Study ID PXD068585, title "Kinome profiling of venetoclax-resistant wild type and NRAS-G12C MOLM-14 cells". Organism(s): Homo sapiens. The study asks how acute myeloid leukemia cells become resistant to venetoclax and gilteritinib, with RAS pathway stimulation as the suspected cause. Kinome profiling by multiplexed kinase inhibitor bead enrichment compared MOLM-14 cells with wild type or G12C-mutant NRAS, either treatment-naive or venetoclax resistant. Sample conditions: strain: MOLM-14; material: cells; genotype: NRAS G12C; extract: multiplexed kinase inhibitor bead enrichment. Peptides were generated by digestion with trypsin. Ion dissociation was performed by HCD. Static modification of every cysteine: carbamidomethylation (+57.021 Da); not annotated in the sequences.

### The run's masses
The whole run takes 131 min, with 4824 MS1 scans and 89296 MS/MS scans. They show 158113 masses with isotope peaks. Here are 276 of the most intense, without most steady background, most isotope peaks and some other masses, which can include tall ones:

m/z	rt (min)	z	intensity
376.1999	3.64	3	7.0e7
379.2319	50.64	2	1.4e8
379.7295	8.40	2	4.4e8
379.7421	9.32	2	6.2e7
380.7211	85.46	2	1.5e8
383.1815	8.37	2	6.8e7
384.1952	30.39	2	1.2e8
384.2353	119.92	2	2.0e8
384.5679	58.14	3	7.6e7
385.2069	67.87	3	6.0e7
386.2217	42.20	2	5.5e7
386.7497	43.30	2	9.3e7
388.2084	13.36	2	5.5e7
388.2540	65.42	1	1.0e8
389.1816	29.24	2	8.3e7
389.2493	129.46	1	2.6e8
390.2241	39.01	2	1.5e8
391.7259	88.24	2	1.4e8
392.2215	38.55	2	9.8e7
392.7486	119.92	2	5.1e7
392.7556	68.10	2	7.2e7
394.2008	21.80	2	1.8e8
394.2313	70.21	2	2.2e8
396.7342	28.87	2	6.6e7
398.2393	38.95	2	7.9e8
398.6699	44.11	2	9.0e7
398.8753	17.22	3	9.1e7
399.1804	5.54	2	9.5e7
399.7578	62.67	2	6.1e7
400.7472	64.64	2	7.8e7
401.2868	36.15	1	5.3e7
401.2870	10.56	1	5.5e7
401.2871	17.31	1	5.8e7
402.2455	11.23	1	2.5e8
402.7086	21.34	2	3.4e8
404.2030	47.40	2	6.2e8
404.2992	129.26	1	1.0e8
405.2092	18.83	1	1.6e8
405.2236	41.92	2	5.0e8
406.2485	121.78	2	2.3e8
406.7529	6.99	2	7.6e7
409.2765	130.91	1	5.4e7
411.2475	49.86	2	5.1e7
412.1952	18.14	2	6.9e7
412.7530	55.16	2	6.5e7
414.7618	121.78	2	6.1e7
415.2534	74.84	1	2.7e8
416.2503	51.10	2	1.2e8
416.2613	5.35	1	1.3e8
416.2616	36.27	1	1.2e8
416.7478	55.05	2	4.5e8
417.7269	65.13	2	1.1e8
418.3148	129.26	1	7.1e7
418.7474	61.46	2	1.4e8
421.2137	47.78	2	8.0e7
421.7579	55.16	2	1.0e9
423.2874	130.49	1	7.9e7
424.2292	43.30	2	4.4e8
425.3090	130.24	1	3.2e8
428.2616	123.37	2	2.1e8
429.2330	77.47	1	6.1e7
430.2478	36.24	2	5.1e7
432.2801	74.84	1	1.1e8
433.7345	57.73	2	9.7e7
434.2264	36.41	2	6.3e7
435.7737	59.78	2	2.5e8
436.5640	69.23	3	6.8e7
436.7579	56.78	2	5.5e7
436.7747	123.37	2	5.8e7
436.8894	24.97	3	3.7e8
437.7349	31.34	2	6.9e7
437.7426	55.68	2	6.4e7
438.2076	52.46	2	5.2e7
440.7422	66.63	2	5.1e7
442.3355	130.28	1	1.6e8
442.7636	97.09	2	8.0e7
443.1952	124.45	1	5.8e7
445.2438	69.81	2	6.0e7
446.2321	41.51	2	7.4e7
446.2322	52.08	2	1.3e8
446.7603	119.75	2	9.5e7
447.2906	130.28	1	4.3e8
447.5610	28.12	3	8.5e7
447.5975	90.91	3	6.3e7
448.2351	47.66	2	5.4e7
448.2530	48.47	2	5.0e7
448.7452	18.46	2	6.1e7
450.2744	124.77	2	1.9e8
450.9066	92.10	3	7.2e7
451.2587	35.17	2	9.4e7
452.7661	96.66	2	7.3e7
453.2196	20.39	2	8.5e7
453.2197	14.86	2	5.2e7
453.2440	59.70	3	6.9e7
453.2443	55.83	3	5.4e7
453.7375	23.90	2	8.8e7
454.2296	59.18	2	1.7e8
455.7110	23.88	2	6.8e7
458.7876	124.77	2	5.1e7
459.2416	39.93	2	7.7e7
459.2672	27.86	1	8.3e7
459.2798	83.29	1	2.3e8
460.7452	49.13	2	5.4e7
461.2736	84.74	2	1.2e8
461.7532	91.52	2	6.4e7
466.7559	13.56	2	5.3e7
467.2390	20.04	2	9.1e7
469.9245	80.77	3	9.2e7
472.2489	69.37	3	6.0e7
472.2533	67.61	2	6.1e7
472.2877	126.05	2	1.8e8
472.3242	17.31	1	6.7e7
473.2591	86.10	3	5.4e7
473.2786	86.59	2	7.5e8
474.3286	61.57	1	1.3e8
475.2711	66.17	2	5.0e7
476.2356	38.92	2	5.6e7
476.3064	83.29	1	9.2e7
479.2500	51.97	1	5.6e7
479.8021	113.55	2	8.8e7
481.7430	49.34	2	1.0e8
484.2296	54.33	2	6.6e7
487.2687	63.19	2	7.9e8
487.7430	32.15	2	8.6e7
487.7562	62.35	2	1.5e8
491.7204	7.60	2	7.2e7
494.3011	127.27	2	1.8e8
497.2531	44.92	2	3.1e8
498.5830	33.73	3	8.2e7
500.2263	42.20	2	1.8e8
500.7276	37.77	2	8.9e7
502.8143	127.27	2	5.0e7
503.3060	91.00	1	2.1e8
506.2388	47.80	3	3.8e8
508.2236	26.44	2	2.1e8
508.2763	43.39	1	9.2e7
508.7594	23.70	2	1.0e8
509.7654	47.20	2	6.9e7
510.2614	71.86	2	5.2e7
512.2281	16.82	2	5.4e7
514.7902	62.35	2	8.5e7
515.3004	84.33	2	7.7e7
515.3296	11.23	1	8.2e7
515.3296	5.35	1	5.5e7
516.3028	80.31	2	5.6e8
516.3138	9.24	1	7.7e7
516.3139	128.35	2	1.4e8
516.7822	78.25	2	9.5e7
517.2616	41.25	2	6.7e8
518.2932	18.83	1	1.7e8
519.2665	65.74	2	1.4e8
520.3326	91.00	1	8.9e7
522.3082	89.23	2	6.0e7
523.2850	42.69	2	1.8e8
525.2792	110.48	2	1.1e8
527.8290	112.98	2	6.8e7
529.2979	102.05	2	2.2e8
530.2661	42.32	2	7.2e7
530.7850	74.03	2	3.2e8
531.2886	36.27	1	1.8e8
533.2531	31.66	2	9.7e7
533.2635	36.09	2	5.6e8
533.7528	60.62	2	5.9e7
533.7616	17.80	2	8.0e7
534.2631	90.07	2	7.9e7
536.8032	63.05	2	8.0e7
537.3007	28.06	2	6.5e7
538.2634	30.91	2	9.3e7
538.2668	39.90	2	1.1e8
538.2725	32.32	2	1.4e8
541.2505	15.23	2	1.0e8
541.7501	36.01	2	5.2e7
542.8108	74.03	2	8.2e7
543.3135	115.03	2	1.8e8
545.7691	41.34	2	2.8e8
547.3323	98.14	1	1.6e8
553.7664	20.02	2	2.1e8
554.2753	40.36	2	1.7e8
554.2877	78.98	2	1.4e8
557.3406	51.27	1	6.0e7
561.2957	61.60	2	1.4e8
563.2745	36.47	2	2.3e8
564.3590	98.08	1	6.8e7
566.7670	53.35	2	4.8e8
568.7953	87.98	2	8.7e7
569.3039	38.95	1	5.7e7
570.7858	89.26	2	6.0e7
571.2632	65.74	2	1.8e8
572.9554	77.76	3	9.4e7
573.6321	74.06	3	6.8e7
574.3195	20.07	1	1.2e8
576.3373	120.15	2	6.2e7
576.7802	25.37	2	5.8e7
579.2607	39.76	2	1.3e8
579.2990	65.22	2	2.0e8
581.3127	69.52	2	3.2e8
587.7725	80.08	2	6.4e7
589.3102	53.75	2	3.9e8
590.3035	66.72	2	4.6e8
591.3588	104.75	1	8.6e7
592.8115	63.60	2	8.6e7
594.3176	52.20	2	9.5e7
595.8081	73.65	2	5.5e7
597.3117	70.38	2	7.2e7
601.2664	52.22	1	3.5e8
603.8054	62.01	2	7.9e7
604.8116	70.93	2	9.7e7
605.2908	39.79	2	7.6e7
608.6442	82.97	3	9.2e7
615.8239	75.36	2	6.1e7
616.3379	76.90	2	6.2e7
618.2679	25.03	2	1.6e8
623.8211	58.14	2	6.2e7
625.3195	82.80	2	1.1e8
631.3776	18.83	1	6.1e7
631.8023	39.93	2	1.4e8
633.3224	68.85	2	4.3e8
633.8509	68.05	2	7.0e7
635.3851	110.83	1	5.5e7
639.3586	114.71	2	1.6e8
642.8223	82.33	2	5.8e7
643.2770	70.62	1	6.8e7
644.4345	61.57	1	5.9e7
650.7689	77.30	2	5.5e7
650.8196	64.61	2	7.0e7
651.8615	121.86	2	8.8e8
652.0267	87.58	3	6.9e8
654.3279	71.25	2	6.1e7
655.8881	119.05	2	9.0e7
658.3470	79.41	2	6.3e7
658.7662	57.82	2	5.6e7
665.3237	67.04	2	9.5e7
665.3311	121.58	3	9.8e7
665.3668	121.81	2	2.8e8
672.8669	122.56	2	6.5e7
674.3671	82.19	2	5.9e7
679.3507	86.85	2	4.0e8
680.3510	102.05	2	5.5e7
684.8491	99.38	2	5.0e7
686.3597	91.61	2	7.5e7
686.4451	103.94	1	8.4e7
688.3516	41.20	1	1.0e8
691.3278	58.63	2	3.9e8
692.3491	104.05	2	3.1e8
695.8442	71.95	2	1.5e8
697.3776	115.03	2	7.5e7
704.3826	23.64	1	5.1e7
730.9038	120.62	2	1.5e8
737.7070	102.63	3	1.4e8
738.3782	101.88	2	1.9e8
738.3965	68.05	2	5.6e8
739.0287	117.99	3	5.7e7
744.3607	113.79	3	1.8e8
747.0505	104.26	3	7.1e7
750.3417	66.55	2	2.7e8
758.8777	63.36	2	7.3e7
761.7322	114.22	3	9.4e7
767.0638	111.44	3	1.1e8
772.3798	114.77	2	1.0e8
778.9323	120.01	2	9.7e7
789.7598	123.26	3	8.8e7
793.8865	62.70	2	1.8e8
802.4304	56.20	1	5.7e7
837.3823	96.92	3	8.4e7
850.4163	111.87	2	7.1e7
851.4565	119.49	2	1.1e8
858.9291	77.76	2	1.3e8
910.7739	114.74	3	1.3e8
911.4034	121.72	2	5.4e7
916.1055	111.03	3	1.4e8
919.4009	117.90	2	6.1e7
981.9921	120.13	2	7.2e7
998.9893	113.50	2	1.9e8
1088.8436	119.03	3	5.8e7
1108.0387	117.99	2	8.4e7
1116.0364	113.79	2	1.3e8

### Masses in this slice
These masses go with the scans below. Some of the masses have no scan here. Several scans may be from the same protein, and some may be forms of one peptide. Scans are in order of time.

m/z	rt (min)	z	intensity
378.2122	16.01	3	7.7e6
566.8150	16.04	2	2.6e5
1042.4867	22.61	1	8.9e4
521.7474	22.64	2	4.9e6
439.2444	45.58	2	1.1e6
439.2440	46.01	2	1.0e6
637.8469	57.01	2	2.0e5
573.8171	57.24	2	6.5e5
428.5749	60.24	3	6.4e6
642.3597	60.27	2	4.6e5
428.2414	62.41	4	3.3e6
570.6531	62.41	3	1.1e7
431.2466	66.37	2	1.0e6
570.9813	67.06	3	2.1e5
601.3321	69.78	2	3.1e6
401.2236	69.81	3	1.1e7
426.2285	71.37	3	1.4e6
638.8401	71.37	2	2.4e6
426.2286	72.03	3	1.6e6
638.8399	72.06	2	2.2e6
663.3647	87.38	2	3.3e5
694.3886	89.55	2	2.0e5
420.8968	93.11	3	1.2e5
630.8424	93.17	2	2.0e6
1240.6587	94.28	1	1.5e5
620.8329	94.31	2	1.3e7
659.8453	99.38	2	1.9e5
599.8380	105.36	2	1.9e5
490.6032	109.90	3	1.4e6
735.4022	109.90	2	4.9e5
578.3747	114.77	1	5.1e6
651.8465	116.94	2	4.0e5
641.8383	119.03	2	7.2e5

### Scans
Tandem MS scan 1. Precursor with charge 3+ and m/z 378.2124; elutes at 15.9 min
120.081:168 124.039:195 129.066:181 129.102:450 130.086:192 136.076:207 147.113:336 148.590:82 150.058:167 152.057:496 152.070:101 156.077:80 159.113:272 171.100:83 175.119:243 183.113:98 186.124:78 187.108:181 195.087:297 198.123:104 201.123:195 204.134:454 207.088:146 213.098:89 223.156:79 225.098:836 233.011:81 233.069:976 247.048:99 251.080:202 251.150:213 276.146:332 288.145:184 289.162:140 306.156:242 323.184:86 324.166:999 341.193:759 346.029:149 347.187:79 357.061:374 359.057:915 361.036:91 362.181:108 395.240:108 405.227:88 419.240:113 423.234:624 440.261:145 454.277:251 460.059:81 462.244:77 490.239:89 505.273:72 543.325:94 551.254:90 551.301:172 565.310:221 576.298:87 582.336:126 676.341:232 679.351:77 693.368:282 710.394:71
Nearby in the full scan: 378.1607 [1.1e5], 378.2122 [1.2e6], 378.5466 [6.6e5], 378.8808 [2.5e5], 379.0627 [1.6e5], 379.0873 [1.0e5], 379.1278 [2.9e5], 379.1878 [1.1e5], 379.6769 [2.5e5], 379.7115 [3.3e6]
Assigned peaks: y1 +K = 147.113, y2 +G = 204.134, y3 +H = 341.193, y3 2+ = 171.100, y4 +L = 454.277, y5 +Q = 582.336, y6 +Q = 710.394, b2 +HS = 225.098, b3 +V = 324.166, b4 +V = 423.234, b6 +QQ = 679.351, y1-H2O = 129.102, y1-NH3 = 130.086, y2-H2O = 186.124, y2-NH3 = 187.108, y3-H2O = 323.184, y5-NH3 = 565.310, y6-NH3 = 693.368, y6-NH3 2+ = 347.187, b2-H2O = 207.088, b3-H2O = 306.156, b4-H2O = 405.227, a4 = 395.240, internal HG = 195.087, internal LH-CO = 223.156, internal LH = 251.150
Assignment: HSVVQQLHGK
Assignment confidence: high

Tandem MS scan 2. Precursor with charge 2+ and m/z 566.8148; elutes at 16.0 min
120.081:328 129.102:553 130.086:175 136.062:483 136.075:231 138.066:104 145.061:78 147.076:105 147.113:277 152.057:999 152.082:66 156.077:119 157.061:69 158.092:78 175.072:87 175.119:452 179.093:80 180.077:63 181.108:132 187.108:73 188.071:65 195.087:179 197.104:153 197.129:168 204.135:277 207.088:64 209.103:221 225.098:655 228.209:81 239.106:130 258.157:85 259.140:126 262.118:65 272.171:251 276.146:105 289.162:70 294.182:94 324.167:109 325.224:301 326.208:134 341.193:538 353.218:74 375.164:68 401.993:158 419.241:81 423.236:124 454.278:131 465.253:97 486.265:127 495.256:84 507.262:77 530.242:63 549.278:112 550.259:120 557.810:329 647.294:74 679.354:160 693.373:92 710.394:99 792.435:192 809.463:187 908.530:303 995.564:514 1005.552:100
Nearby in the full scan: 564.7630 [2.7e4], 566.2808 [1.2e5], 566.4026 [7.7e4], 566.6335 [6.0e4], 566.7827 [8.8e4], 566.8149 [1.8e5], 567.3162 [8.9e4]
The same neutral mass as scan 1, at another charge and at about the same time. Recurring here: that scan's b3, b4, b6, y1, y2, y3, y4 and y6.
Assigned peaks: y1 +K = 147.113, y2 +G = 204.135, y3 +H = 341.193, y4 +L = 454.278, y6 +QQ = 710.394, y7 +V = 809.463, y8 +V = 908.530, y9 +S = 995.564, b2 +HS = 225.098, b3 +V = 324.167, b4 +V = 423.236, b6 +QQ = 679.354, b7 +L = 792.435, b8 2+ +H = 465.253, y1-H2O = 129.102, y1-NH3 = 130.086, y2-NH3 = 187.108, y6-NH3 = 693.373, b2-H2O = 207.088, a2 = 197.104, prec-H2O 2+ = 557.810
Assignment: HSVVQQLHGK
Assignment confidence: high

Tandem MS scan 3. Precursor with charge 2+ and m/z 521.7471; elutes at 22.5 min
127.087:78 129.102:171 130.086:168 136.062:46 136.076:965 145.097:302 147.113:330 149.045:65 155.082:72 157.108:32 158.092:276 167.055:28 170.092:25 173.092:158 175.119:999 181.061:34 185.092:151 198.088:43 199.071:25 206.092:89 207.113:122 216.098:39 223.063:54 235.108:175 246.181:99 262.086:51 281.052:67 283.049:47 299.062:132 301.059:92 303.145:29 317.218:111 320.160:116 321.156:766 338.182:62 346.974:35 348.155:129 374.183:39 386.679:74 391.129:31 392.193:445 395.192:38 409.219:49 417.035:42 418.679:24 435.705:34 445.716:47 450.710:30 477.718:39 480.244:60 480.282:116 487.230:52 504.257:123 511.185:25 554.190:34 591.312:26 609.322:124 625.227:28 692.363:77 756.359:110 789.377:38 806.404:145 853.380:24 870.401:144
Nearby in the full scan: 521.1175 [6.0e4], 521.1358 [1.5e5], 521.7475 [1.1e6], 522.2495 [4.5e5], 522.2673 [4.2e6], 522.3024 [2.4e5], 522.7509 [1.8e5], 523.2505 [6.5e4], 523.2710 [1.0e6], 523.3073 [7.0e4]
Assigned peaks: y1 +K = 147.113, y2 +V = 246.181, y3 +A = 317.218, y4 +Y = 480.282, y5 +E = 609.322, y6 +M(ox) = 756.359, y7 +N = 870.401, y7 2+ = 435.705, b2 +AT = 173.092, y1-H2O = 129.102, y1-NH3 = 130.086, y5-H2O = 591.312, y6-CH4SO = 692.363, y7-CH4SO = 806.404, y7-NH3 = 853.380, y8-NH3 2+ = 477.718, b2-H2O = 155.082, a2 = 145.097, internal NM(ox)E = 391.129, internal M(ox)EYA = 511.185, internal NM(ox)EY = 554.190, Y immonium = 136.076
Assignment: ATNM(ox)EYAVK
Assignment confidence: high

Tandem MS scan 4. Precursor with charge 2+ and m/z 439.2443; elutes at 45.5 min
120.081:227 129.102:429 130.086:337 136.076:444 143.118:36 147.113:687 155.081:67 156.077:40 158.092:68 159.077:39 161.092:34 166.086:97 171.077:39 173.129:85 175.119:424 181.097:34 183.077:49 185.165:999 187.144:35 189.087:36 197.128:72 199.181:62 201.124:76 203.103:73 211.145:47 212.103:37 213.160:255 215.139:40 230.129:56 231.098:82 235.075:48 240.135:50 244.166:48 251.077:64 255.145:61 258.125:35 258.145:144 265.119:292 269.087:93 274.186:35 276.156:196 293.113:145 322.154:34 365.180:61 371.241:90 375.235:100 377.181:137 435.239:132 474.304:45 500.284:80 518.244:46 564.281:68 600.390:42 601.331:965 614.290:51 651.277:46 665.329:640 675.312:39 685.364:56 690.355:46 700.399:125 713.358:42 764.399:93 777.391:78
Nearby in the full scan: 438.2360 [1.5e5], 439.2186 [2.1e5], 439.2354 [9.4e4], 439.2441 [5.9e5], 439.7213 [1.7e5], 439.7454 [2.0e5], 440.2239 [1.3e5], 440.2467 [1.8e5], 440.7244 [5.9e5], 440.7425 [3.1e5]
Assigned peaks: y1 +R = 175.119, y2 +M(ox) = 322.154, y3 +L = 435.239, y4 +E = 564.281, y5 +T = 665.329, y6 +V = 764.399, b2 +LV = 213.160, y1-NH3 = 158.092, y3-CH4SO = 371.241, y4-CH4SO = 500.284, y5-CH4SO = 601.331, y6-CH4SO = 700.399, b6-H2O = 685.364, a2 = 185.165
Assignment: LVTELM(ox)R
Assignment confidence: fairly high

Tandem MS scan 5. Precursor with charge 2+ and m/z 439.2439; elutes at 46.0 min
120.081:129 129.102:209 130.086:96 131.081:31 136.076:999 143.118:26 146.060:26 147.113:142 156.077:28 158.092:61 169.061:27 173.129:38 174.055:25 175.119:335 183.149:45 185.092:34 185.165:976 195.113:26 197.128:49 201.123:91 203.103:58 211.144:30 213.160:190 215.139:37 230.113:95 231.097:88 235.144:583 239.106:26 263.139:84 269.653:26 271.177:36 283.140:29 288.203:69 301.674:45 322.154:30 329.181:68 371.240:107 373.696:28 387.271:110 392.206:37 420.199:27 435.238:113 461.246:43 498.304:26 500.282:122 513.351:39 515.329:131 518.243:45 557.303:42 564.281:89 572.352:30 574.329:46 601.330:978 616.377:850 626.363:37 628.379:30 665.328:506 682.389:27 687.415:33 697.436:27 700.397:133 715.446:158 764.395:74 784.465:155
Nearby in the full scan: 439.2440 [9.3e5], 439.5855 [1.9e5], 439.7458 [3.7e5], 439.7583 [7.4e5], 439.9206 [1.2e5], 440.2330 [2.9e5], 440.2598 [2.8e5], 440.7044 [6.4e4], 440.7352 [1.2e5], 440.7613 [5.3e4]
The same precursor as scan 4. Recurring here: that scan's b2, y1, y2, y3, y4, y5 and y6.
Assigned peaks: y1 +R = 175.119, y2 +M(ox) = 322.154, y3 +L = 435.238, y4 +E = 564.281, y5 +T = 665.328, y6 +V = 764.395, b2 +LV = 213.160, y1-NH3 = 158.092, y3-CH4SO = 371.240, y4-CH4SO = 500.282, y5-CH4SO = 601.330, y6-CH4SO = 700.397, y6-H2O 2+ = 373.696, a2 = 185.165
Assignment: LVTELM(ox)R
Assignment confidence: fairly high

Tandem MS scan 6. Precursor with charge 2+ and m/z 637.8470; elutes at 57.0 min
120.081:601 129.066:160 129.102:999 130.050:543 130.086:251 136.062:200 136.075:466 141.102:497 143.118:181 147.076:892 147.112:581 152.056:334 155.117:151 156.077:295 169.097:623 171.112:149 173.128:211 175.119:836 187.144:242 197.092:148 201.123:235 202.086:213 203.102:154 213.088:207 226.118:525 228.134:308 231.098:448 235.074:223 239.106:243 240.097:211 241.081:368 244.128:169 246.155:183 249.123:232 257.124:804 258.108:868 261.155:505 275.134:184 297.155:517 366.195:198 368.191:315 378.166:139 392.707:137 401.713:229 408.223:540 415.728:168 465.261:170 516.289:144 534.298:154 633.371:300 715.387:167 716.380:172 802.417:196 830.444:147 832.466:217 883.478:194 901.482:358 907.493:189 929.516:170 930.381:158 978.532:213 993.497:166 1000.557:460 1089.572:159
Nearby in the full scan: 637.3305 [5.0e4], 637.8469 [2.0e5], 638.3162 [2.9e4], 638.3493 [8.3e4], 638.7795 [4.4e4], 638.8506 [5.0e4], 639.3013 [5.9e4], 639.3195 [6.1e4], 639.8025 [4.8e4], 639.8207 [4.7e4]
Assigned peaks: y1 +Q = 147.076, y2 +Q = 275.134, y8 = 907.493, y9 +A = 978.532, b2 +AP = 169.097, b3 +Q = 297.155, b4 +A = 368.191, b7 +PLH = 715.387, b8 +S = 802.417, b8 2+ = 401.713, b9 +V = 901.482, b10 +V = 1000.557, y1-H2O = 129.066, y1-NH3 = 130.050, y2-H2O = 257.124, y2-NH3 = 258.108, y10-NH3 = 1089.572, b8-H2O 2+ = 392.707, b9-H2O = 883.478, a2 = 141.102, internal PLHSV = 534.298, internal PLHSVV = 633.371
Assignment: APQAPLHSVVQQ
Assignment confidence: high

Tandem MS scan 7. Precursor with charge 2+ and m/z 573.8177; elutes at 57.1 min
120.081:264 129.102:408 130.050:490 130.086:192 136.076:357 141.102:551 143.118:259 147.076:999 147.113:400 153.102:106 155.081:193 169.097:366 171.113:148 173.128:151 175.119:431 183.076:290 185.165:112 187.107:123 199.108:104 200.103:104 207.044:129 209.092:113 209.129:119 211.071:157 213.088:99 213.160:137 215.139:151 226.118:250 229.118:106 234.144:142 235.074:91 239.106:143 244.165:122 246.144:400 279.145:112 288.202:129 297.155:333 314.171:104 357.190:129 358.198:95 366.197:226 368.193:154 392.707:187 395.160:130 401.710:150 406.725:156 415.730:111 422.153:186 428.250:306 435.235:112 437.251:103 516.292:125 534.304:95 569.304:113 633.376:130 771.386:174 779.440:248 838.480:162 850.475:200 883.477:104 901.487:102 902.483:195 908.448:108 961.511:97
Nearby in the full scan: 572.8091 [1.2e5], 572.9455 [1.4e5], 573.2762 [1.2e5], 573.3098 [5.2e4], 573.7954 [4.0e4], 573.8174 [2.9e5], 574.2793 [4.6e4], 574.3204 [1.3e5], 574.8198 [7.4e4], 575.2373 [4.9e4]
Against scan 6, this peptide measures about 128.06 Da lighter. Shared peaks include that scan's b2, b3, b4, b8 2+, b9 and y1. Moved by the same mass: scan 6's y8 to 779.440 (y7 here), y9 to 850.475 (y8 here).
Assigned peaks: y1 +Q = 147.076, y2 +V = 246.144, y5 +HSV = 569.304, y7 +PL = 779.440, y8 +A = 850.475, b2 +AP = 169.097, b3 +Q = 297.155, b4 +A = 368.193, b7 2+ +PLH = 358.198, b8 2+ +S = 401.710, b9 +V = 901.487, y1-NH3 = 130.050, y2-NH3 = 229.118, y9-NH3 = 961.511, b3-H2O = 279.145, b8-H2O 2+ = 392.707, b9-H2O = 883.477, a2 = 141.102, internal PLHS = 435.235, internal LHSV = 437.251, internal PLHSV = 534.304
Assignment: APQAPLHSVVQ
Assignment confidence: high

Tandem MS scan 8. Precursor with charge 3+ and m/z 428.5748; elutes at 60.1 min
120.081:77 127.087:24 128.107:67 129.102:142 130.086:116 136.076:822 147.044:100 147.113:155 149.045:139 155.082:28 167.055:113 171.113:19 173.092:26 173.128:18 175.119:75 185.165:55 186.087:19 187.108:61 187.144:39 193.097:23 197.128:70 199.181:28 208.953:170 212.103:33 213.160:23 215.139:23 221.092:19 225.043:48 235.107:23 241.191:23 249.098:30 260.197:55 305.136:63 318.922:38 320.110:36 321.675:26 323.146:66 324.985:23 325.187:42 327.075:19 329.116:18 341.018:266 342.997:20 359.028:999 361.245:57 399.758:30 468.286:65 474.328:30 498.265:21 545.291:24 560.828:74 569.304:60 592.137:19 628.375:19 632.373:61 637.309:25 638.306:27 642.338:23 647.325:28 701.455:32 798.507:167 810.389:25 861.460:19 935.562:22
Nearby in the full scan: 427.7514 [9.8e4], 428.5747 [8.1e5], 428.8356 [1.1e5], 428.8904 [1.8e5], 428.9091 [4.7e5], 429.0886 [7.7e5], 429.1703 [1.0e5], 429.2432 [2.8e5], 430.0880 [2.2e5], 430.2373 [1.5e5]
Assigned peaks: y1 +K = 147.113, y2 +L = 260.197, y3 +T = 361.245, y4 +I = 474.328, y6 +NI = 701.455, y7 +P = 798.507, y7 2+ = 399.758, y8 +H = 935.562, y8 2+ = 468.286, y10 2+ +GQ = 560.828, b2 +YG = 221.092, b7 = 810.389, b10 2+ +ITL = 569.304, y1-H2O = 129.102, y1-NH3 = 130.086, a2 = 193.097, internal GQH = 323.146, internal PNI = 325.187, Y immonium = 136.076
Assignment: YGQHPNIITLK
Assignment confidence: high

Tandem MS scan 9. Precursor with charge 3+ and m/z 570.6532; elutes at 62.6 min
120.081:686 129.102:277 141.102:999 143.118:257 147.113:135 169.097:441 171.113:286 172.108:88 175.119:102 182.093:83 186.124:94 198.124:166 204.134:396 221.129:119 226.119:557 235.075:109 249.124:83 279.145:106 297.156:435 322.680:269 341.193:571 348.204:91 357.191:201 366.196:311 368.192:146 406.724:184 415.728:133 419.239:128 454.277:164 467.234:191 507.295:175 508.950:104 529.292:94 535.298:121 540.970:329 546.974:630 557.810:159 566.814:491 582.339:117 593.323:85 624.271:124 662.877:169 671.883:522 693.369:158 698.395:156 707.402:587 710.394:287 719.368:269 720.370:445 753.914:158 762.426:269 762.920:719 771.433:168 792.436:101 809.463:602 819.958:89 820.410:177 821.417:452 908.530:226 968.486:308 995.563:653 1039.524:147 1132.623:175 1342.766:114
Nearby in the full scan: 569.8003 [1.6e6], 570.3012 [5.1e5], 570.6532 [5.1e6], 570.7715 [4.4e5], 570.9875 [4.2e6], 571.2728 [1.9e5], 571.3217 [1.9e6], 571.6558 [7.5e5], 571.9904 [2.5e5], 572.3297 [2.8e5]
Relative to scan 6, this peptide measures about 435.26 Da heavier. Shared peaks include that scan's b2, b3 and b4. Shifted by that mass: scan 6's y1 to 582.339 (y5 here), y2 to 710.394 (y6 here), y8 to 1342.766 (y12 here).
Assigned peaks: y1 +K = 147.113, y2 +G = 204.134, y3 +H = 341.193, y4 +L = 454.277, y5 +Q = 582.339, y6 +Q = 710.394, y7 +V = 809.463, y8 +V = 908.530, y9 +S = 995.563, y10 +H = 1132.623, y10 2+ = 566.814, y12 +PL = 1342.766, y12 2+ = 671.883, y13 2+ +A = 707.402, y14 2+ +Q = 771.433, y15 2+ +P = 819.958, y15 3+ = 546.974, b2 +AP = 169.097, b3 +Q = 297.156, b4 +A = 368.192, b14 2+ = 753.914, y1-H2O = 129.102, y2-H2O = 186.124, y6-NH3 = 693.369, y7-NH3 = 792.436, y10-H2O 2+ = 557.810, y12-H2O 2+ = 662.877, y13-H2O 2+ = 698.395, y14-H2O 2+ = 762.426, y14-NH3 2+ = 762.920, b3-H2O = 279.145, a2 = 141.102, internal PQ-CO = 198.124, internal PQ = 226.119, internal PLH = 348.204, internal APLH = 419.239, internal PQAPL = 507.295
Assignment: APQAPLHSVVQQLHGK
Assignment confidence: high

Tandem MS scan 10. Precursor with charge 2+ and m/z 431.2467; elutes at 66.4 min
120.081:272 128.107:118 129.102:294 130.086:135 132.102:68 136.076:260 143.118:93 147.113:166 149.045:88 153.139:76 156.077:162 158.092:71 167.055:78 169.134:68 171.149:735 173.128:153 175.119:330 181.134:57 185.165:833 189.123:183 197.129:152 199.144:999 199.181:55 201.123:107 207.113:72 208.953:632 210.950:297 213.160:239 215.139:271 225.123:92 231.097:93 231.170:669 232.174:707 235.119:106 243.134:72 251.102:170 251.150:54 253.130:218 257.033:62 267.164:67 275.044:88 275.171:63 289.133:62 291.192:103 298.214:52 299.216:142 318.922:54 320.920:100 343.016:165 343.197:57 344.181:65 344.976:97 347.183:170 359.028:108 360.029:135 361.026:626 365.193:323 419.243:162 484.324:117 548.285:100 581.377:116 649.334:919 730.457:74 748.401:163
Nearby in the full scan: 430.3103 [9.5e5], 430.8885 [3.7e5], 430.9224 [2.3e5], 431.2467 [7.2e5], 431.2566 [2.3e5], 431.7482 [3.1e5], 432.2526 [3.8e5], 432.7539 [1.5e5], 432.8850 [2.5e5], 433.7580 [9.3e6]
Compared with scan 5, the neutral mass is about 15.99 Da lighter. Shared peaks include that scan's b2 and y1. Moved by the same mass: that scan's y3 to 419.243, y4 to 548.285, y5 to 649.334, y6 to 748.401.
Assigned peaks: y1 +R = 175.119, y3 +LM = 419.243, y4 +E = 548.285, y5 +T = 649.334, y6 +V = 748.401, b2 +LV = 213.160, y1-NH3 = 158.092, y2-NH3 = 289.133, a2 = 185.165, internal TEL = 344.181
Assignment: LVTELMR
Assignment confidence: fairly high

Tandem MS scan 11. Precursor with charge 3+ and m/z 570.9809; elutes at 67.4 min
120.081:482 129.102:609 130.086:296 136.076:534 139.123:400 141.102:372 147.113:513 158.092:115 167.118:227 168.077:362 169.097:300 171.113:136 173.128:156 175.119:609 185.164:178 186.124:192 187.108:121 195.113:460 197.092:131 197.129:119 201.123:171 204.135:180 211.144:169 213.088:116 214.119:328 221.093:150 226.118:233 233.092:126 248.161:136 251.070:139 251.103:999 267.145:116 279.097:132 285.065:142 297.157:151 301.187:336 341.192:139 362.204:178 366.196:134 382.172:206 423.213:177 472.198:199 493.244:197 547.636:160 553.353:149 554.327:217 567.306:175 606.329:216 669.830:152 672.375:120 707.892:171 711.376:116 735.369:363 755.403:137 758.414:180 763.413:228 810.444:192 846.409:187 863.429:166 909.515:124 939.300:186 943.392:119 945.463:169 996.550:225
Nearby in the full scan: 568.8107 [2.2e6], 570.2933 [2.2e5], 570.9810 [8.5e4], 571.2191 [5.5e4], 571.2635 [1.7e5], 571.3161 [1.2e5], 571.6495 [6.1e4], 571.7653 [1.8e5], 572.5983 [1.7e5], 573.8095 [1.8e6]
Compared with scan 9, this peptide measures about 0.98 Da heavier. Recurring here: scan 9's b2, b3, y1, y2 and y3. Moved by the same mass, divided by the ion's charge: scan 9's y6 to 711.376, y7 to 810.444, y8 to 909.515, y9 to 996.550, y10 2+ to 567.306.
Assigned peaks: y1 +K = 147.113, y2 +G = 204.135, y3 +H = 341.192, y6 +Q(deam)QL = 711.376, y7 +V = 810.444, y8 +V = 909.515, y9 +S = 996.550, y10 2+ +H = 567.306, y12 2+ +PL = 672.375, y13 2+ +A = 707.892, b2 +AP = 169.097, b3 +Q = 297.157, y1-H2O = 129.102, y1-NH3 = 130.086, y2-H2O = 186.124, y2-NH3 = 187.108, y14-NH3 2+ = 763.413, a2 = 141.102
Assignment: APQAPLHSVVQ(deam)QLHGK
Assignment confidence: low
Close rivals: APQAPLHSVVQQ(deam)LHGK (low)

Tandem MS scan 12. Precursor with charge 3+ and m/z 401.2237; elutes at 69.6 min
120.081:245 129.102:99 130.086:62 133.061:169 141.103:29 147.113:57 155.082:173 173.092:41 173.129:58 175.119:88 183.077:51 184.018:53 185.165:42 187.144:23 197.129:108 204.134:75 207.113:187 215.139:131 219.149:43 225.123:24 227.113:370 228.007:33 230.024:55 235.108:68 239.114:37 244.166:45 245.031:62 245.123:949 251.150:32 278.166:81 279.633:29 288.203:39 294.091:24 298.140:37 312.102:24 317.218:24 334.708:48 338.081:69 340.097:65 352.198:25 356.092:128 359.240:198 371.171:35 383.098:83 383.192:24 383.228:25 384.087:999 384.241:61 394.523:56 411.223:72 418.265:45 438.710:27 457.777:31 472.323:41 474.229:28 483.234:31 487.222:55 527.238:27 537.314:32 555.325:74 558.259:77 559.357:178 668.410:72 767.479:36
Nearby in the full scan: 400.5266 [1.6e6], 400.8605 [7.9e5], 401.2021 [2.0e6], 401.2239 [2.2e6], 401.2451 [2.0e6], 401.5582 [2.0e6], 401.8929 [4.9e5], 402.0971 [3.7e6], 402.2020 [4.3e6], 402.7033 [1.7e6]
Assigned peaks: y1 +K = 147.113, y2 +G = 204.134, y3 +I = 317.218, y4 +T = 418.265, y5 +H = 555.325, y5 2+ = 278.166, y6 +L = 668.410, y6 2+ = 334.708, y7 +V = 767.479, y7 2+ = 384.241, y8 2+ +F = 457.777, y1-H2O = 129.102, y1-NH3 = 130.086, y5-H2O = 537.314, b2-H2O = 183.077, a2 = 173.092, F immonium = 120.081
Assignment: EASFVLHTIGK
Assignment confidence: high

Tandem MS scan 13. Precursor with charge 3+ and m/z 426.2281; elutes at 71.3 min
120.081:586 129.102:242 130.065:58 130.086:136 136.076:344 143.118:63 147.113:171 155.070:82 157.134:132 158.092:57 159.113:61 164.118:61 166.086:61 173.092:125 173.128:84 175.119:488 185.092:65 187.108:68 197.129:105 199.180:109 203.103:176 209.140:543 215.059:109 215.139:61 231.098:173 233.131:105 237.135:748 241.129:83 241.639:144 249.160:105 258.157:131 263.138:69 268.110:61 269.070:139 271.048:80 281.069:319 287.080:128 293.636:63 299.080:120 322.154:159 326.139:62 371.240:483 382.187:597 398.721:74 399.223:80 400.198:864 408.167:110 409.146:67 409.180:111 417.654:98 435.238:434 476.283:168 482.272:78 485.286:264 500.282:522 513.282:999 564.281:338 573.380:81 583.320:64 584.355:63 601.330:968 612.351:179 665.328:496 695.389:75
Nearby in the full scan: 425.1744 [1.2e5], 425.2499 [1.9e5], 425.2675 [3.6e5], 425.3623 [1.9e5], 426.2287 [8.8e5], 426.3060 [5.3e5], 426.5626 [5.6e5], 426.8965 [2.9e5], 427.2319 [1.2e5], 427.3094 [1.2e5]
Compared with scan 4, the neutral mass is about 399.19 Da heavier. Shared peaks include scan 4's y1, y2, y3, y4 and y5. Shifted by that mass: that scan's b2 to 612.351 (b5 here).
Assigned peaks: y1 +R = 175.119, y2 +M(ox) = 322.154, y3 +L = 435.238, y4 +E = 564.281, y5 +T = 665.328, b2 +HV = 237.135, b3 +Y = 400.198, b4 +L = 513.282, b5 +V = 612.351, y1-NH3 = 158.092, y2-CH4SO = 258.157, y3-CH4SO = 371.240, y4-CH4SO = 500.282, y5-CH4SO = 601.330, b3-H2O = 382.187, b6-H2O = 695.389, a2 = 209.140, a4 = 485.286, a5 = 584.355, internal TE-CO = 203.103, internal TE = 231.098, internal VY = 263.138, Y immonium = 136.076
Assignment: HVYLVTELM(ox)R
Assignment confidence: high

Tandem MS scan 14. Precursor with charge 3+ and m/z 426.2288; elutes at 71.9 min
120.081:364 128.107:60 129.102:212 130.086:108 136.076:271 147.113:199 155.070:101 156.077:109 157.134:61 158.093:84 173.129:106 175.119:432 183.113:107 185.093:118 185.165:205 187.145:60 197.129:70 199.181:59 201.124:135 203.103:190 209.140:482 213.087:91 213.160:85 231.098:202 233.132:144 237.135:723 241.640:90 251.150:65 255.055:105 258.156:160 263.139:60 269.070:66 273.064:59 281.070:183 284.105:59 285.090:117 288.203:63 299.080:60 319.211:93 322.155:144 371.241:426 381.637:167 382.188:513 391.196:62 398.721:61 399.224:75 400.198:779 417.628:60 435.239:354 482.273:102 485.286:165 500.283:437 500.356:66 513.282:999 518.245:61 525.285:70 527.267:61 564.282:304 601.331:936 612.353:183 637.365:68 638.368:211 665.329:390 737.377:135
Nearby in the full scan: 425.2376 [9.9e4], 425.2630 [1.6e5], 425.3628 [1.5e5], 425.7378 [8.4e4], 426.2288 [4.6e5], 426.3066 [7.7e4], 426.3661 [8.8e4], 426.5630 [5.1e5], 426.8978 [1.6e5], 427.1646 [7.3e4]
The same precursor as scan 13. The peaks in common include scan 13's b3, b4, b5, y1, y2, y3, y4 and y5.
Assigned peaks: y1 +R = 175.119, y2 +M(ox) = 322.155, y3 +L = 435.239, y4 +E = 564.282, y5 +T = 665.329, b2 +HV = 237.135, b3 +Y = 400.198, b4 +L = 513.282, b5 +V = 612.353, y1-NH3 = 158.093, y2-CH4SO = 258.156, y3-CH4SO = 371.241, y4-CH4SO = 500.283, y5-CH4SO = 601.331, b3-H2O = 382.188, a2 = 209.140, a4 = 485.286, internal VT-CO = 173.129, internal VT-H2O = 183.113, internal LV-CO = 185.165, internal VT = 201.124, internal TE-CO = 203.103, internal TE-H2O = 213.087, internal LV = 213.160, internal TE = 231.098, internal VY = 263.139, Y immonium = 136.076
Assignment: HVYLVTELM(ox)R
Assignment confidence: high

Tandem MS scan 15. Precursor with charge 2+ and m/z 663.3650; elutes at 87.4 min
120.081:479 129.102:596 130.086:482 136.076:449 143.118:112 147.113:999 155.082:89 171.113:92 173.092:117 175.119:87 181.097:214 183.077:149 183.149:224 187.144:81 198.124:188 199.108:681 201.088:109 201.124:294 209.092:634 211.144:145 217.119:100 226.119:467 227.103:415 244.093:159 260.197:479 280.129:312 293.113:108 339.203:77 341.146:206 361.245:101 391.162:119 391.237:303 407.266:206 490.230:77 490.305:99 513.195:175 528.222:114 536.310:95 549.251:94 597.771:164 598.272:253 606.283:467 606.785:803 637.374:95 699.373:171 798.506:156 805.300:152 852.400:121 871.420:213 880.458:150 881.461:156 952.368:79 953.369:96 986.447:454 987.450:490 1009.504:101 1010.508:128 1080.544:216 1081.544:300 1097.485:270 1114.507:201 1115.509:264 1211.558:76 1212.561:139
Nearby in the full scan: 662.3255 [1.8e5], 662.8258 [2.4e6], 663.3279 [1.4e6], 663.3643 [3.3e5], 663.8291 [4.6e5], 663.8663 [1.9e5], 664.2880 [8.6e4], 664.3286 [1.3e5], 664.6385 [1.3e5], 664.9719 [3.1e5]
Compared with scan 8, this peptide measures about 42.01 Da heavier. Recurring here: scan 8's y1, y2, y3 and y7. Shifted by that mass: scan 8's b7 to 852.400.
Assigned peaks: y1 +K = 147.113, y2 +L = 260.197, y3 +T = 361.245, y7 = 798.506, b3 +(ac)-YGQ = 391.162, b4 +H = 528.222, b7 +PNI = 852.400, y1-H2O = 129.102, y1-NH3 = 130.086, Y immonium = 136.076
Assignment: (ac)-YGQHPNIITLK
Assignment confidence: fairly high

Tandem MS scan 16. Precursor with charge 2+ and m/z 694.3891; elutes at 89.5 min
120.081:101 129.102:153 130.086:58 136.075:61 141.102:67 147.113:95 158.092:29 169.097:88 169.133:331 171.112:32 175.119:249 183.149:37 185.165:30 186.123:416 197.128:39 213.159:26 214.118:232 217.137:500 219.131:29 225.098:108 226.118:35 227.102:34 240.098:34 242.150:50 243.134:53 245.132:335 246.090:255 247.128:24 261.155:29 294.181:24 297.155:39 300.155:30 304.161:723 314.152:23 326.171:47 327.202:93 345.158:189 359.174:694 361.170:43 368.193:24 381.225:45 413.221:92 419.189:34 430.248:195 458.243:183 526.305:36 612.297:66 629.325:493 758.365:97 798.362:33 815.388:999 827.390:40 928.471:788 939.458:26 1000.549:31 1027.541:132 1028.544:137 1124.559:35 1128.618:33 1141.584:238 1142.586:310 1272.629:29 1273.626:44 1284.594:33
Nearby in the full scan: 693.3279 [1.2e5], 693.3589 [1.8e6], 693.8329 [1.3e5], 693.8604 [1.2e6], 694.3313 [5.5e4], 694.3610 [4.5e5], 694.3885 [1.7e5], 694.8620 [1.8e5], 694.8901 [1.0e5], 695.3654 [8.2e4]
Assigned peaks: none made
Assignment: no confident match

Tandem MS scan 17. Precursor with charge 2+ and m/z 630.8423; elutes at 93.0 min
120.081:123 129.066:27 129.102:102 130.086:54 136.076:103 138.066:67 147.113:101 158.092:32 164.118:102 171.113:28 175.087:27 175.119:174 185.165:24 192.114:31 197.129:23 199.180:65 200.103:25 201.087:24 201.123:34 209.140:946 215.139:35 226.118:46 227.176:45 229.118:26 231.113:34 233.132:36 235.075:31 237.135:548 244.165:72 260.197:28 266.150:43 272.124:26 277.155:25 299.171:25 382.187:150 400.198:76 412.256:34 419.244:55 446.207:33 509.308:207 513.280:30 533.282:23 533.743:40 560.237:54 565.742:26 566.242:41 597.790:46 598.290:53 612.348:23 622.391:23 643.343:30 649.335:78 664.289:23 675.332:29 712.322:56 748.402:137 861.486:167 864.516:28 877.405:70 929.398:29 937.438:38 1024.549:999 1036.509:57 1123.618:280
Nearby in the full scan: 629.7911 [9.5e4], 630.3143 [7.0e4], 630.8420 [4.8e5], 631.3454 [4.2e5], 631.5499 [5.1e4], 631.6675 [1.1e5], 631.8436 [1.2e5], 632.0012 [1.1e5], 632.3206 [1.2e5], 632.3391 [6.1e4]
Compared with scan 13, the neutral mass is about 15.99 Da lighter. The peaks in common include scan 13's b2, b3, b4, b5 and y1. Moved by the same mass: that scan's y3 to 419.244, y5 to 649.335.
Assigned peaks: y1 +R = 175.119, y3 +LM = 419.244, y5 +TE = 649.335, y6 +V = 748.402, y7 +L = 861.486, y8 +Y = 1024.549, y9 +V = 1123.618, b2 +HV = 237.135, b3 +Y = 400.198, b4 +L = 513.280, b5 +V = 612.348, y1-NH3 = 158.092, b3-H2O = 382.187, a2 = 209.140, internal VT = 201.123, internal YL = 277.155, Y immonium = 136.076
Assignment: HVYLVTELMR
Assignment confidence: high
Looks chimeric with: VAQM(ox)PQEEVELLPPAPK/3 at m/z 631.33, with y1 = 147.113, b2 = 171.113, y2 = 244.165, b3 = 299.171, y4 = 412.256, b4 = 446.207, y5 = 509.308, y6 = 622.391, y8 = 864.516, b8 = 929.398

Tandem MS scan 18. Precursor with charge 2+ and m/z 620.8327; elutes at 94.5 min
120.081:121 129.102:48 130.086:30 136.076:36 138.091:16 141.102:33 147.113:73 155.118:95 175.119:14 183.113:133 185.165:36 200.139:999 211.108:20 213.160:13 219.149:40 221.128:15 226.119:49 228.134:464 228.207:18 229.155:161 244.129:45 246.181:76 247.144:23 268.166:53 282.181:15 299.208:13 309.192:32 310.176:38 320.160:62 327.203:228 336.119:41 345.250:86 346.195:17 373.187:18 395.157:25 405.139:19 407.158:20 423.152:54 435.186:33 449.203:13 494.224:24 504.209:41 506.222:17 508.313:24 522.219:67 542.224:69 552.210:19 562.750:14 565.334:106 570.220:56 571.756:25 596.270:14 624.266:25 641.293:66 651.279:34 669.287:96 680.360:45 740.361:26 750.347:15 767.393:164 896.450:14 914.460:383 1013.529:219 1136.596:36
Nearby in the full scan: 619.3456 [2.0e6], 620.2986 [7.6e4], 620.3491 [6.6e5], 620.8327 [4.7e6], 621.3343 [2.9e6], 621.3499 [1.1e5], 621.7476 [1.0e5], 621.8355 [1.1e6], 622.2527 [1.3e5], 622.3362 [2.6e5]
Assigned peaks: y1 +K = 147.113, y2 +V = 246.181, y3 +V = 345.250, y4 +Y = 508.313, y5 +G = 565.334, y6 +D = 680.360, y7 +S = 767.393, y8 +F = 914.460, y9 +V = 1013.529, b2 +NL = 228.134, b3 +V = 327.203, y1-H2O = 129.102, y1-NH3 = 130.086, y2-NH3 = 229.155, y8-H2O = 896.450, b2-NH3 = 211.108, b3-H2O = 309.192, b3-NH3 = 310.176, a2 = 200.139, a3 = 299.208, internal LV-CO = 185.165, internal LV = 213.160, internal VF-CO = 219.149, internal VF = 247.144, internal GYV = 320.160, internal DGY = 336.119, internal FSDG = 407.158, internal SDGY = 423.152, internal DGYV = 435.186, internal VFSD = 449.203, F immonium = 120.081, Y immonium = 136.076
Assignment: NLVFSDGYVVK
Assignment confidence: high

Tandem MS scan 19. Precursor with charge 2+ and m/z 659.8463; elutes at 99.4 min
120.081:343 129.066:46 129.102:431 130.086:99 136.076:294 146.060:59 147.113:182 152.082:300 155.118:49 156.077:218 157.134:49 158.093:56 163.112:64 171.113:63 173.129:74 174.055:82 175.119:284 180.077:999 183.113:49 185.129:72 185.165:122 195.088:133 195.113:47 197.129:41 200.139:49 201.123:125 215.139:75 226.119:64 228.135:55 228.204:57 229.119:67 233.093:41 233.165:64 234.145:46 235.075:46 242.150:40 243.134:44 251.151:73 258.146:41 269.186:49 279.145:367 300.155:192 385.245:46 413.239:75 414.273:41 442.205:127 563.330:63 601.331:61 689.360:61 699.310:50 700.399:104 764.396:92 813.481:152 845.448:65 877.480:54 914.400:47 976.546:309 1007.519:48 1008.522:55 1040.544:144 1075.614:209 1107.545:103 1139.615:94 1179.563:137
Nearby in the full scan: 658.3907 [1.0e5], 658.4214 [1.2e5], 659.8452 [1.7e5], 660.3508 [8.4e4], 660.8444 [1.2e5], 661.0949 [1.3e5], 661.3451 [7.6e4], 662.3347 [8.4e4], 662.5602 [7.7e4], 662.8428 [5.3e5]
Relative to scan 14, this peptide measures about 42.01 Da heavier. The peaks in common include scan 14's y1. Moved by the same mass: scan 14's b2 to 279.145, b3 to 442.205.
Assigned peaks: y1 +R = 175.119, y6 = 764.396, y7 +L = 877.480, y8 +Y = 1040.544, y9 +V = 1139.615, b1 +(ac)-H = 180.077, b2 +V = 279.145, b3 +Y = 442.205, y1-NH3 = 158.093, y5-CH4SO = 601.331, y6-CH4SO = 700.399, y7-CH4SO = 813.481, y8-CH4SO = 976.546, y9-CH4SO = 1075.614, a1 = 152.082, a2 = 251.151, Y immonium = 136.076
Assignment: (ac)-HVYLVTELM(ox)R
Assignment confidence: fairly high

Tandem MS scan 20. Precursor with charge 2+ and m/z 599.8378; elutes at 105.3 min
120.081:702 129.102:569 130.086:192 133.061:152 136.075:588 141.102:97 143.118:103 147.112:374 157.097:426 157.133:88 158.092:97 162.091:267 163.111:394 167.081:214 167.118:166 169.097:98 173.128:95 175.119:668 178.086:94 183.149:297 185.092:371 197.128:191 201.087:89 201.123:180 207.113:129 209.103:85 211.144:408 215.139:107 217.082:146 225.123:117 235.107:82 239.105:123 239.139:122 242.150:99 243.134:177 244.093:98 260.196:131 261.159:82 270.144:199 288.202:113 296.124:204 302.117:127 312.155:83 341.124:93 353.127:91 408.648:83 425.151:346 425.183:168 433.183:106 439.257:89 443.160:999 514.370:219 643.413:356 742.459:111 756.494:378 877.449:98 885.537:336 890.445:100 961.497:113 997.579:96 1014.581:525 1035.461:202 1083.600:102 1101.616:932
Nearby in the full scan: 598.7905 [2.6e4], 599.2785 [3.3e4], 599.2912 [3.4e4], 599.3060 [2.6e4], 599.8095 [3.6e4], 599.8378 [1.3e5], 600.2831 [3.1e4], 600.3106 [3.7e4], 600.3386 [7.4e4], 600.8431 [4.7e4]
Assigned peaks: y1 +R = 175.119, y2 +L = 288.202, y4 +IL = 514.370, y5 +E = 643.413, y6 +I = 756.494, y7 +E = 885.537, y8 +E = 1014.581, y9 +S = 1101.616, b2 +PS = 185.092, y1-NH3 = 158.092, y9-H2O = 1083.600, b2-H2O = 167.081, b3-H2O = 296.124, a2 = 157.097
Assignment: PSEEIEILLR
Assignment confidence: high

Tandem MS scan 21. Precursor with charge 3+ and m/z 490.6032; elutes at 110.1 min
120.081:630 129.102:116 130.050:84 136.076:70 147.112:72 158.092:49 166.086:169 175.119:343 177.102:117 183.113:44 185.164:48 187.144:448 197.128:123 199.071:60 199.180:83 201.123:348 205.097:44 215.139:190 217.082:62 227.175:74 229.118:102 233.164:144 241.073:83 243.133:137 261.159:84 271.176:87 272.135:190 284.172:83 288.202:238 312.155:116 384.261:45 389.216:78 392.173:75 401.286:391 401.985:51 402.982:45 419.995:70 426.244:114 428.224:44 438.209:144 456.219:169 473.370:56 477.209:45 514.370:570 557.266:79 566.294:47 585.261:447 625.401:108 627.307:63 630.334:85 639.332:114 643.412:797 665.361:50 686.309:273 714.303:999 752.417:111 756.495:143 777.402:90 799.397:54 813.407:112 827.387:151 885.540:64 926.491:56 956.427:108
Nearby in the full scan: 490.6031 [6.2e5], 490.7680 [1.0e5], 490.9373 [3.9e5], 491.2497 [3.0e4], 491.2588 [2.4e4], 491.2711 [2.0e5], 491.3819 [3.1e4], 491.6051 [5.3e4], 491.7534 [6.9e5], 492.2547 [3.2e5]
Relative to scan 20, this peptide measures about 271.13 Da heavier. The peaks in common include that scan's y1, y2, y4, y5, y6 and y7. Shifted by that mass: that scan's b2 to 456.219 (b4 here).
Assigned peaks: y1 +R = 175.119, y2 +L = 288.202, y3 +L = 401.286, y4 +I = 514.370, y5 +E = 643.412, y6 +I = 756.495, y7 +E = 885.540, b2 +RD = 272.135, b4 +PS = 456.219, b5 +E = 585.261, b6 +E = 714.303, b7 +I = 827.387, b8 +E = 956.427, y1-NH3 = 158.092, y2-NH3 = 271.176, y3-NH3 = 384.261, y5-H2O = 625.401, b4-H2O = 438.209, a4 = 428.224, a5 = 557.266, a6 = 686.309, a7 = 799.397, internal SE-H2O = 199.071, internal IL-CO = 199.180, internal EI-CO = 215.139, internal SE = 217.082, internal IL = 227.175, internal EI = 243.133
Assignment: RDPSEEIEILLR
Assignment confidence: high

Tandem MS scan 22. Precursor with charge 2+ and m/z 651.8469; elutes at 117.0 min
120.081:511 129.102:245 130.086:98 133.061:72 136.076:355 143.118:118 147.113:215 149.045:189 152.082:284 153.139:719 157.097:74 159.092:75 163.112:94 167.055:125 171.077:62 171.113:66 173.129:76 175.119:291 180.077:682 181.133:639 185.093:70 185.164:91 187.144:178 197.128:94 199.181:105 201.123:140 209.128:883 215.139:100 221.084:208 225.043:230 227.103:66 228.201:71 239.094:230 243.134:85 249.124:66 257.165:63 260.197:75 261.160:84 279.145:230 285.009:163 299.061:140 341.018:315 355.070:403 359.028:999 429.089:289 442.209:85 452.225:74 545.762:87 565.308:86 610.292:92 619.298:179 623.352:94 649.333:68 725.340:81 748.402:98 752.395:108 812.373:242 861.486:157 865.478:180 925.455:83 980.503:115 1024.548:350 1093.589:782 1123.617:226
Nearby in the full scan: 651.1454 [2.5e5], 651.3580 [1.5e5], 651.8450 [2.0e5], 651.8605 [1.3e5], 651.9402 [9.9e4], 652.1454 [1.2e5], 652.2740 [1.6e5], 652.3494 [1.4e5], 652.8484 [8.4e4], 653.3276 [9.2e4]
Compared with scan 19, the neutral mass is about 16.00 Da lighter. Recurring here: scan 19's b1, b2, b3 and y1. Moved by the same mass: scan 19's y6 to 748.402, y7 to 861.486, y8 to 1024.548, y9 to 1123.617.
Assigned peaks: y1 +R = 175.119, y5 = 649.333, y6 +V = 748.402, y7 +L = 861.486, y8 +Y = 1024.548, y9 +V = 1123.617, b1 +(ac)-H = 180.077, b2 +V = 279.145, b3 +Y = 442.209, a1 = 152.082, Y immonium = 136.076
Assignment: (ac)-HVYLVTELMR
Assignment confidence: fairly high

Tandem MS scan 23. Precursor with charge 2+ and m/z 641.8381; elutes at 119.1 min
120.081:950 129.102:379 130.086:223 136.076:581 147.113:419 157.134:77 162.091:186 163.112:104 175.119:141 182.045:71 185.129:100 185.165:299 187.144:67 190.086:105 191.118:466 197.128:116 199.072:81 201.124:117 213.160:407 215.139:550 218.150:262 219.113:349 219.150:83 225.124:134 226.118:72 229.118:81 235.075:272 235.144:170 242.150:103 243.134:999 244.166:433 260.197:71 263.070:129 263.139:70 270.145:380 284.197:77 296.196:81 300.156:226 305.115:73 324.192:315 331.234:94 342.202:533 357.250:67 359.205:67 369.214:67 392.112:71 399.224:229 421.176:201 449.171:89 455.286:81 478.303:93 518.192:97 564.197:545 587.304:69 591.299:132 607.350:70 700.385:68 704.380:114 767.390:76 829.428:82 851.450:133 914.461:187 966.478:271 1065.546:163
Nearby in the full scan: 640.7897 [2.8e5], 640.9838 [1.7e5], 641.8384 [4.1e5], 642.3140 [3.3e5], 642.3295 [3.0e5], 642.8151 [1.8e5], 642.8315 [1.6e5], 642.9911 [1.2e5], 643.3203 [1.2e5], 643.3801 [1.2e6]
Assigned peaks: y1 +K = 147.113, y7 = 767.390, y8 +F = 914.461, b2 +(ac)-NL = 270.145, b3 +V = 369.214, y1-H2O = 129.102, y1-NH3 = 130.086, a2 = 242.150, F immonium = 120.081, Y immonium = 136.076
Assignment: (ac)-NLVFSDGYVVK
Assignment confidence: very low

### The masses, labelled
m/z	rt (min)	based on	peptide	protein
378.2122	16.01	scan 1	HSVVQQLHGK	RPS6KA1
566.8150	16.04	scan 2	HSVVQQLHGK	RPS6KA1
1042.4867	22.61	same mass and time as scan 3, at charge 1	ATNM(ox)EYAVK	RPS6KA1
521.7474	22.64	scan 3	ATNM(ox)EYAVK	RPS6KA1
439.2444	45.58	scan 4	LVTELM(ox)R	RPS6KA1 (or a close relative)
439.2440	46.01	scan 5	LVTELM(ox)R	RPS6KA1 (or a close relative)
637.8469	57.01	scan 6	APQAPLHSVVQQ	RPS6KA1
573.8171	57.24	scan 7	APQAPLHSVVQ	RPS6KA1
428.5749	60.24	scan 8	YGQHPNIITLK	RPS6KA1 (or a close relative)
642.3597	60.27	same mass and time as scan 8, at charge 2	YGQHPNIITLK	RPS6KA1 (or a close relative)
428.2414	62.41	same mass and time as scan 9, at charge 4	APQAPLHSVVQQLHGK	RPS6KA1
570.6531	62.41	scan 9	APQAPLHSVVQQLHGK	RPS6KA1
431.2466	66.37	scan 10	LVTELMR	RPS6KA1 (or a close relative)
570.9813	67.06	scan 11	APQAPLHSVVQ(deam)QLHGK (site uncertain)	RPS6KA1
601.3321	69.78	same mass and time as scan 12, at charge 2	EASFVLHTIGK	RPS6KA1
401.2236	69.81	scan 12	EASFVLHTIGK	RPS6KA1
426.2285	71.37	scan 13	HVYLVTELM(ox)R	RPS6KA1
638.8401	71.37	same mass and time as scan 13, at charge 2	HVYLVTELM(ox)R	RPS6KA1
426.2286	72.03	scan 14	HVYLVTELM(ox)R	RPS6KA1
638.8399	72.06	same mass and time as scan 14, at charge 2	HVYLVTELM(ox)R	RPS6KA1
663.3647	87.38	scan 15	(ac)-YGQHPNIITLK	RPS6KA1 (or a close relative)
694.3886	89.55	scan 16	unassigned	-
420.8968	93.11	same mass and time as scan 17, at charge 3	HVYLVTELMR	RPS6KA1
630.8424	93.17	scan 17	HVYLVTELMR	RPS6KA1
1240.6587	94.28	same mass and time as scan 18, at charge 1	NLVFSDGYVVK	RPS6KA1
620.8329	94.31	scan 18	NLVFSDGYVVK	RPS6KA1
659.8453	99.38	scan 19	(ac)-HVYLVTELM(ox)R	RPS6KA1
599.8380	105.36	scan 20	PSEEIEILLR	RPS6KA1 (or a close relative)
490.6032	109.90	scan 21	RDPSEEIEILLR	RPS6KA1 (or a close relative)
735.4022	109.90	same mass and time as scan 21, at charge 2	RDPSEEIEILLR	RPS6KA1 (or a close relative)
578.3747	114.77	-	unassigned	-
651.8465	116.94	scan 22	(ac)-HVYLVTELMR	RPS6KA1
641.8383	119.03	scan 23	(ac)-NLVFSDGYVVK (only a guess)	RPS6KA1, if the peptide is right

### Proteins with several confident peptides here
- Scans 1, 2, 3, 4, 5, 6, 7, 8, 9, 10, 11, 12, 13, 14, 15, 17, 18, 19, 20, 21 and 22: 12 peptides of Ribosomal protein S6 kinase alpha-1 (RPS6KA1, Q15418). These scans cover residues 395-421, 439-447, 454-476, 484-493 and 511-521 of its 735 residues. 4 of the peptides could also come from a close relative. Scan 23 may belong here too.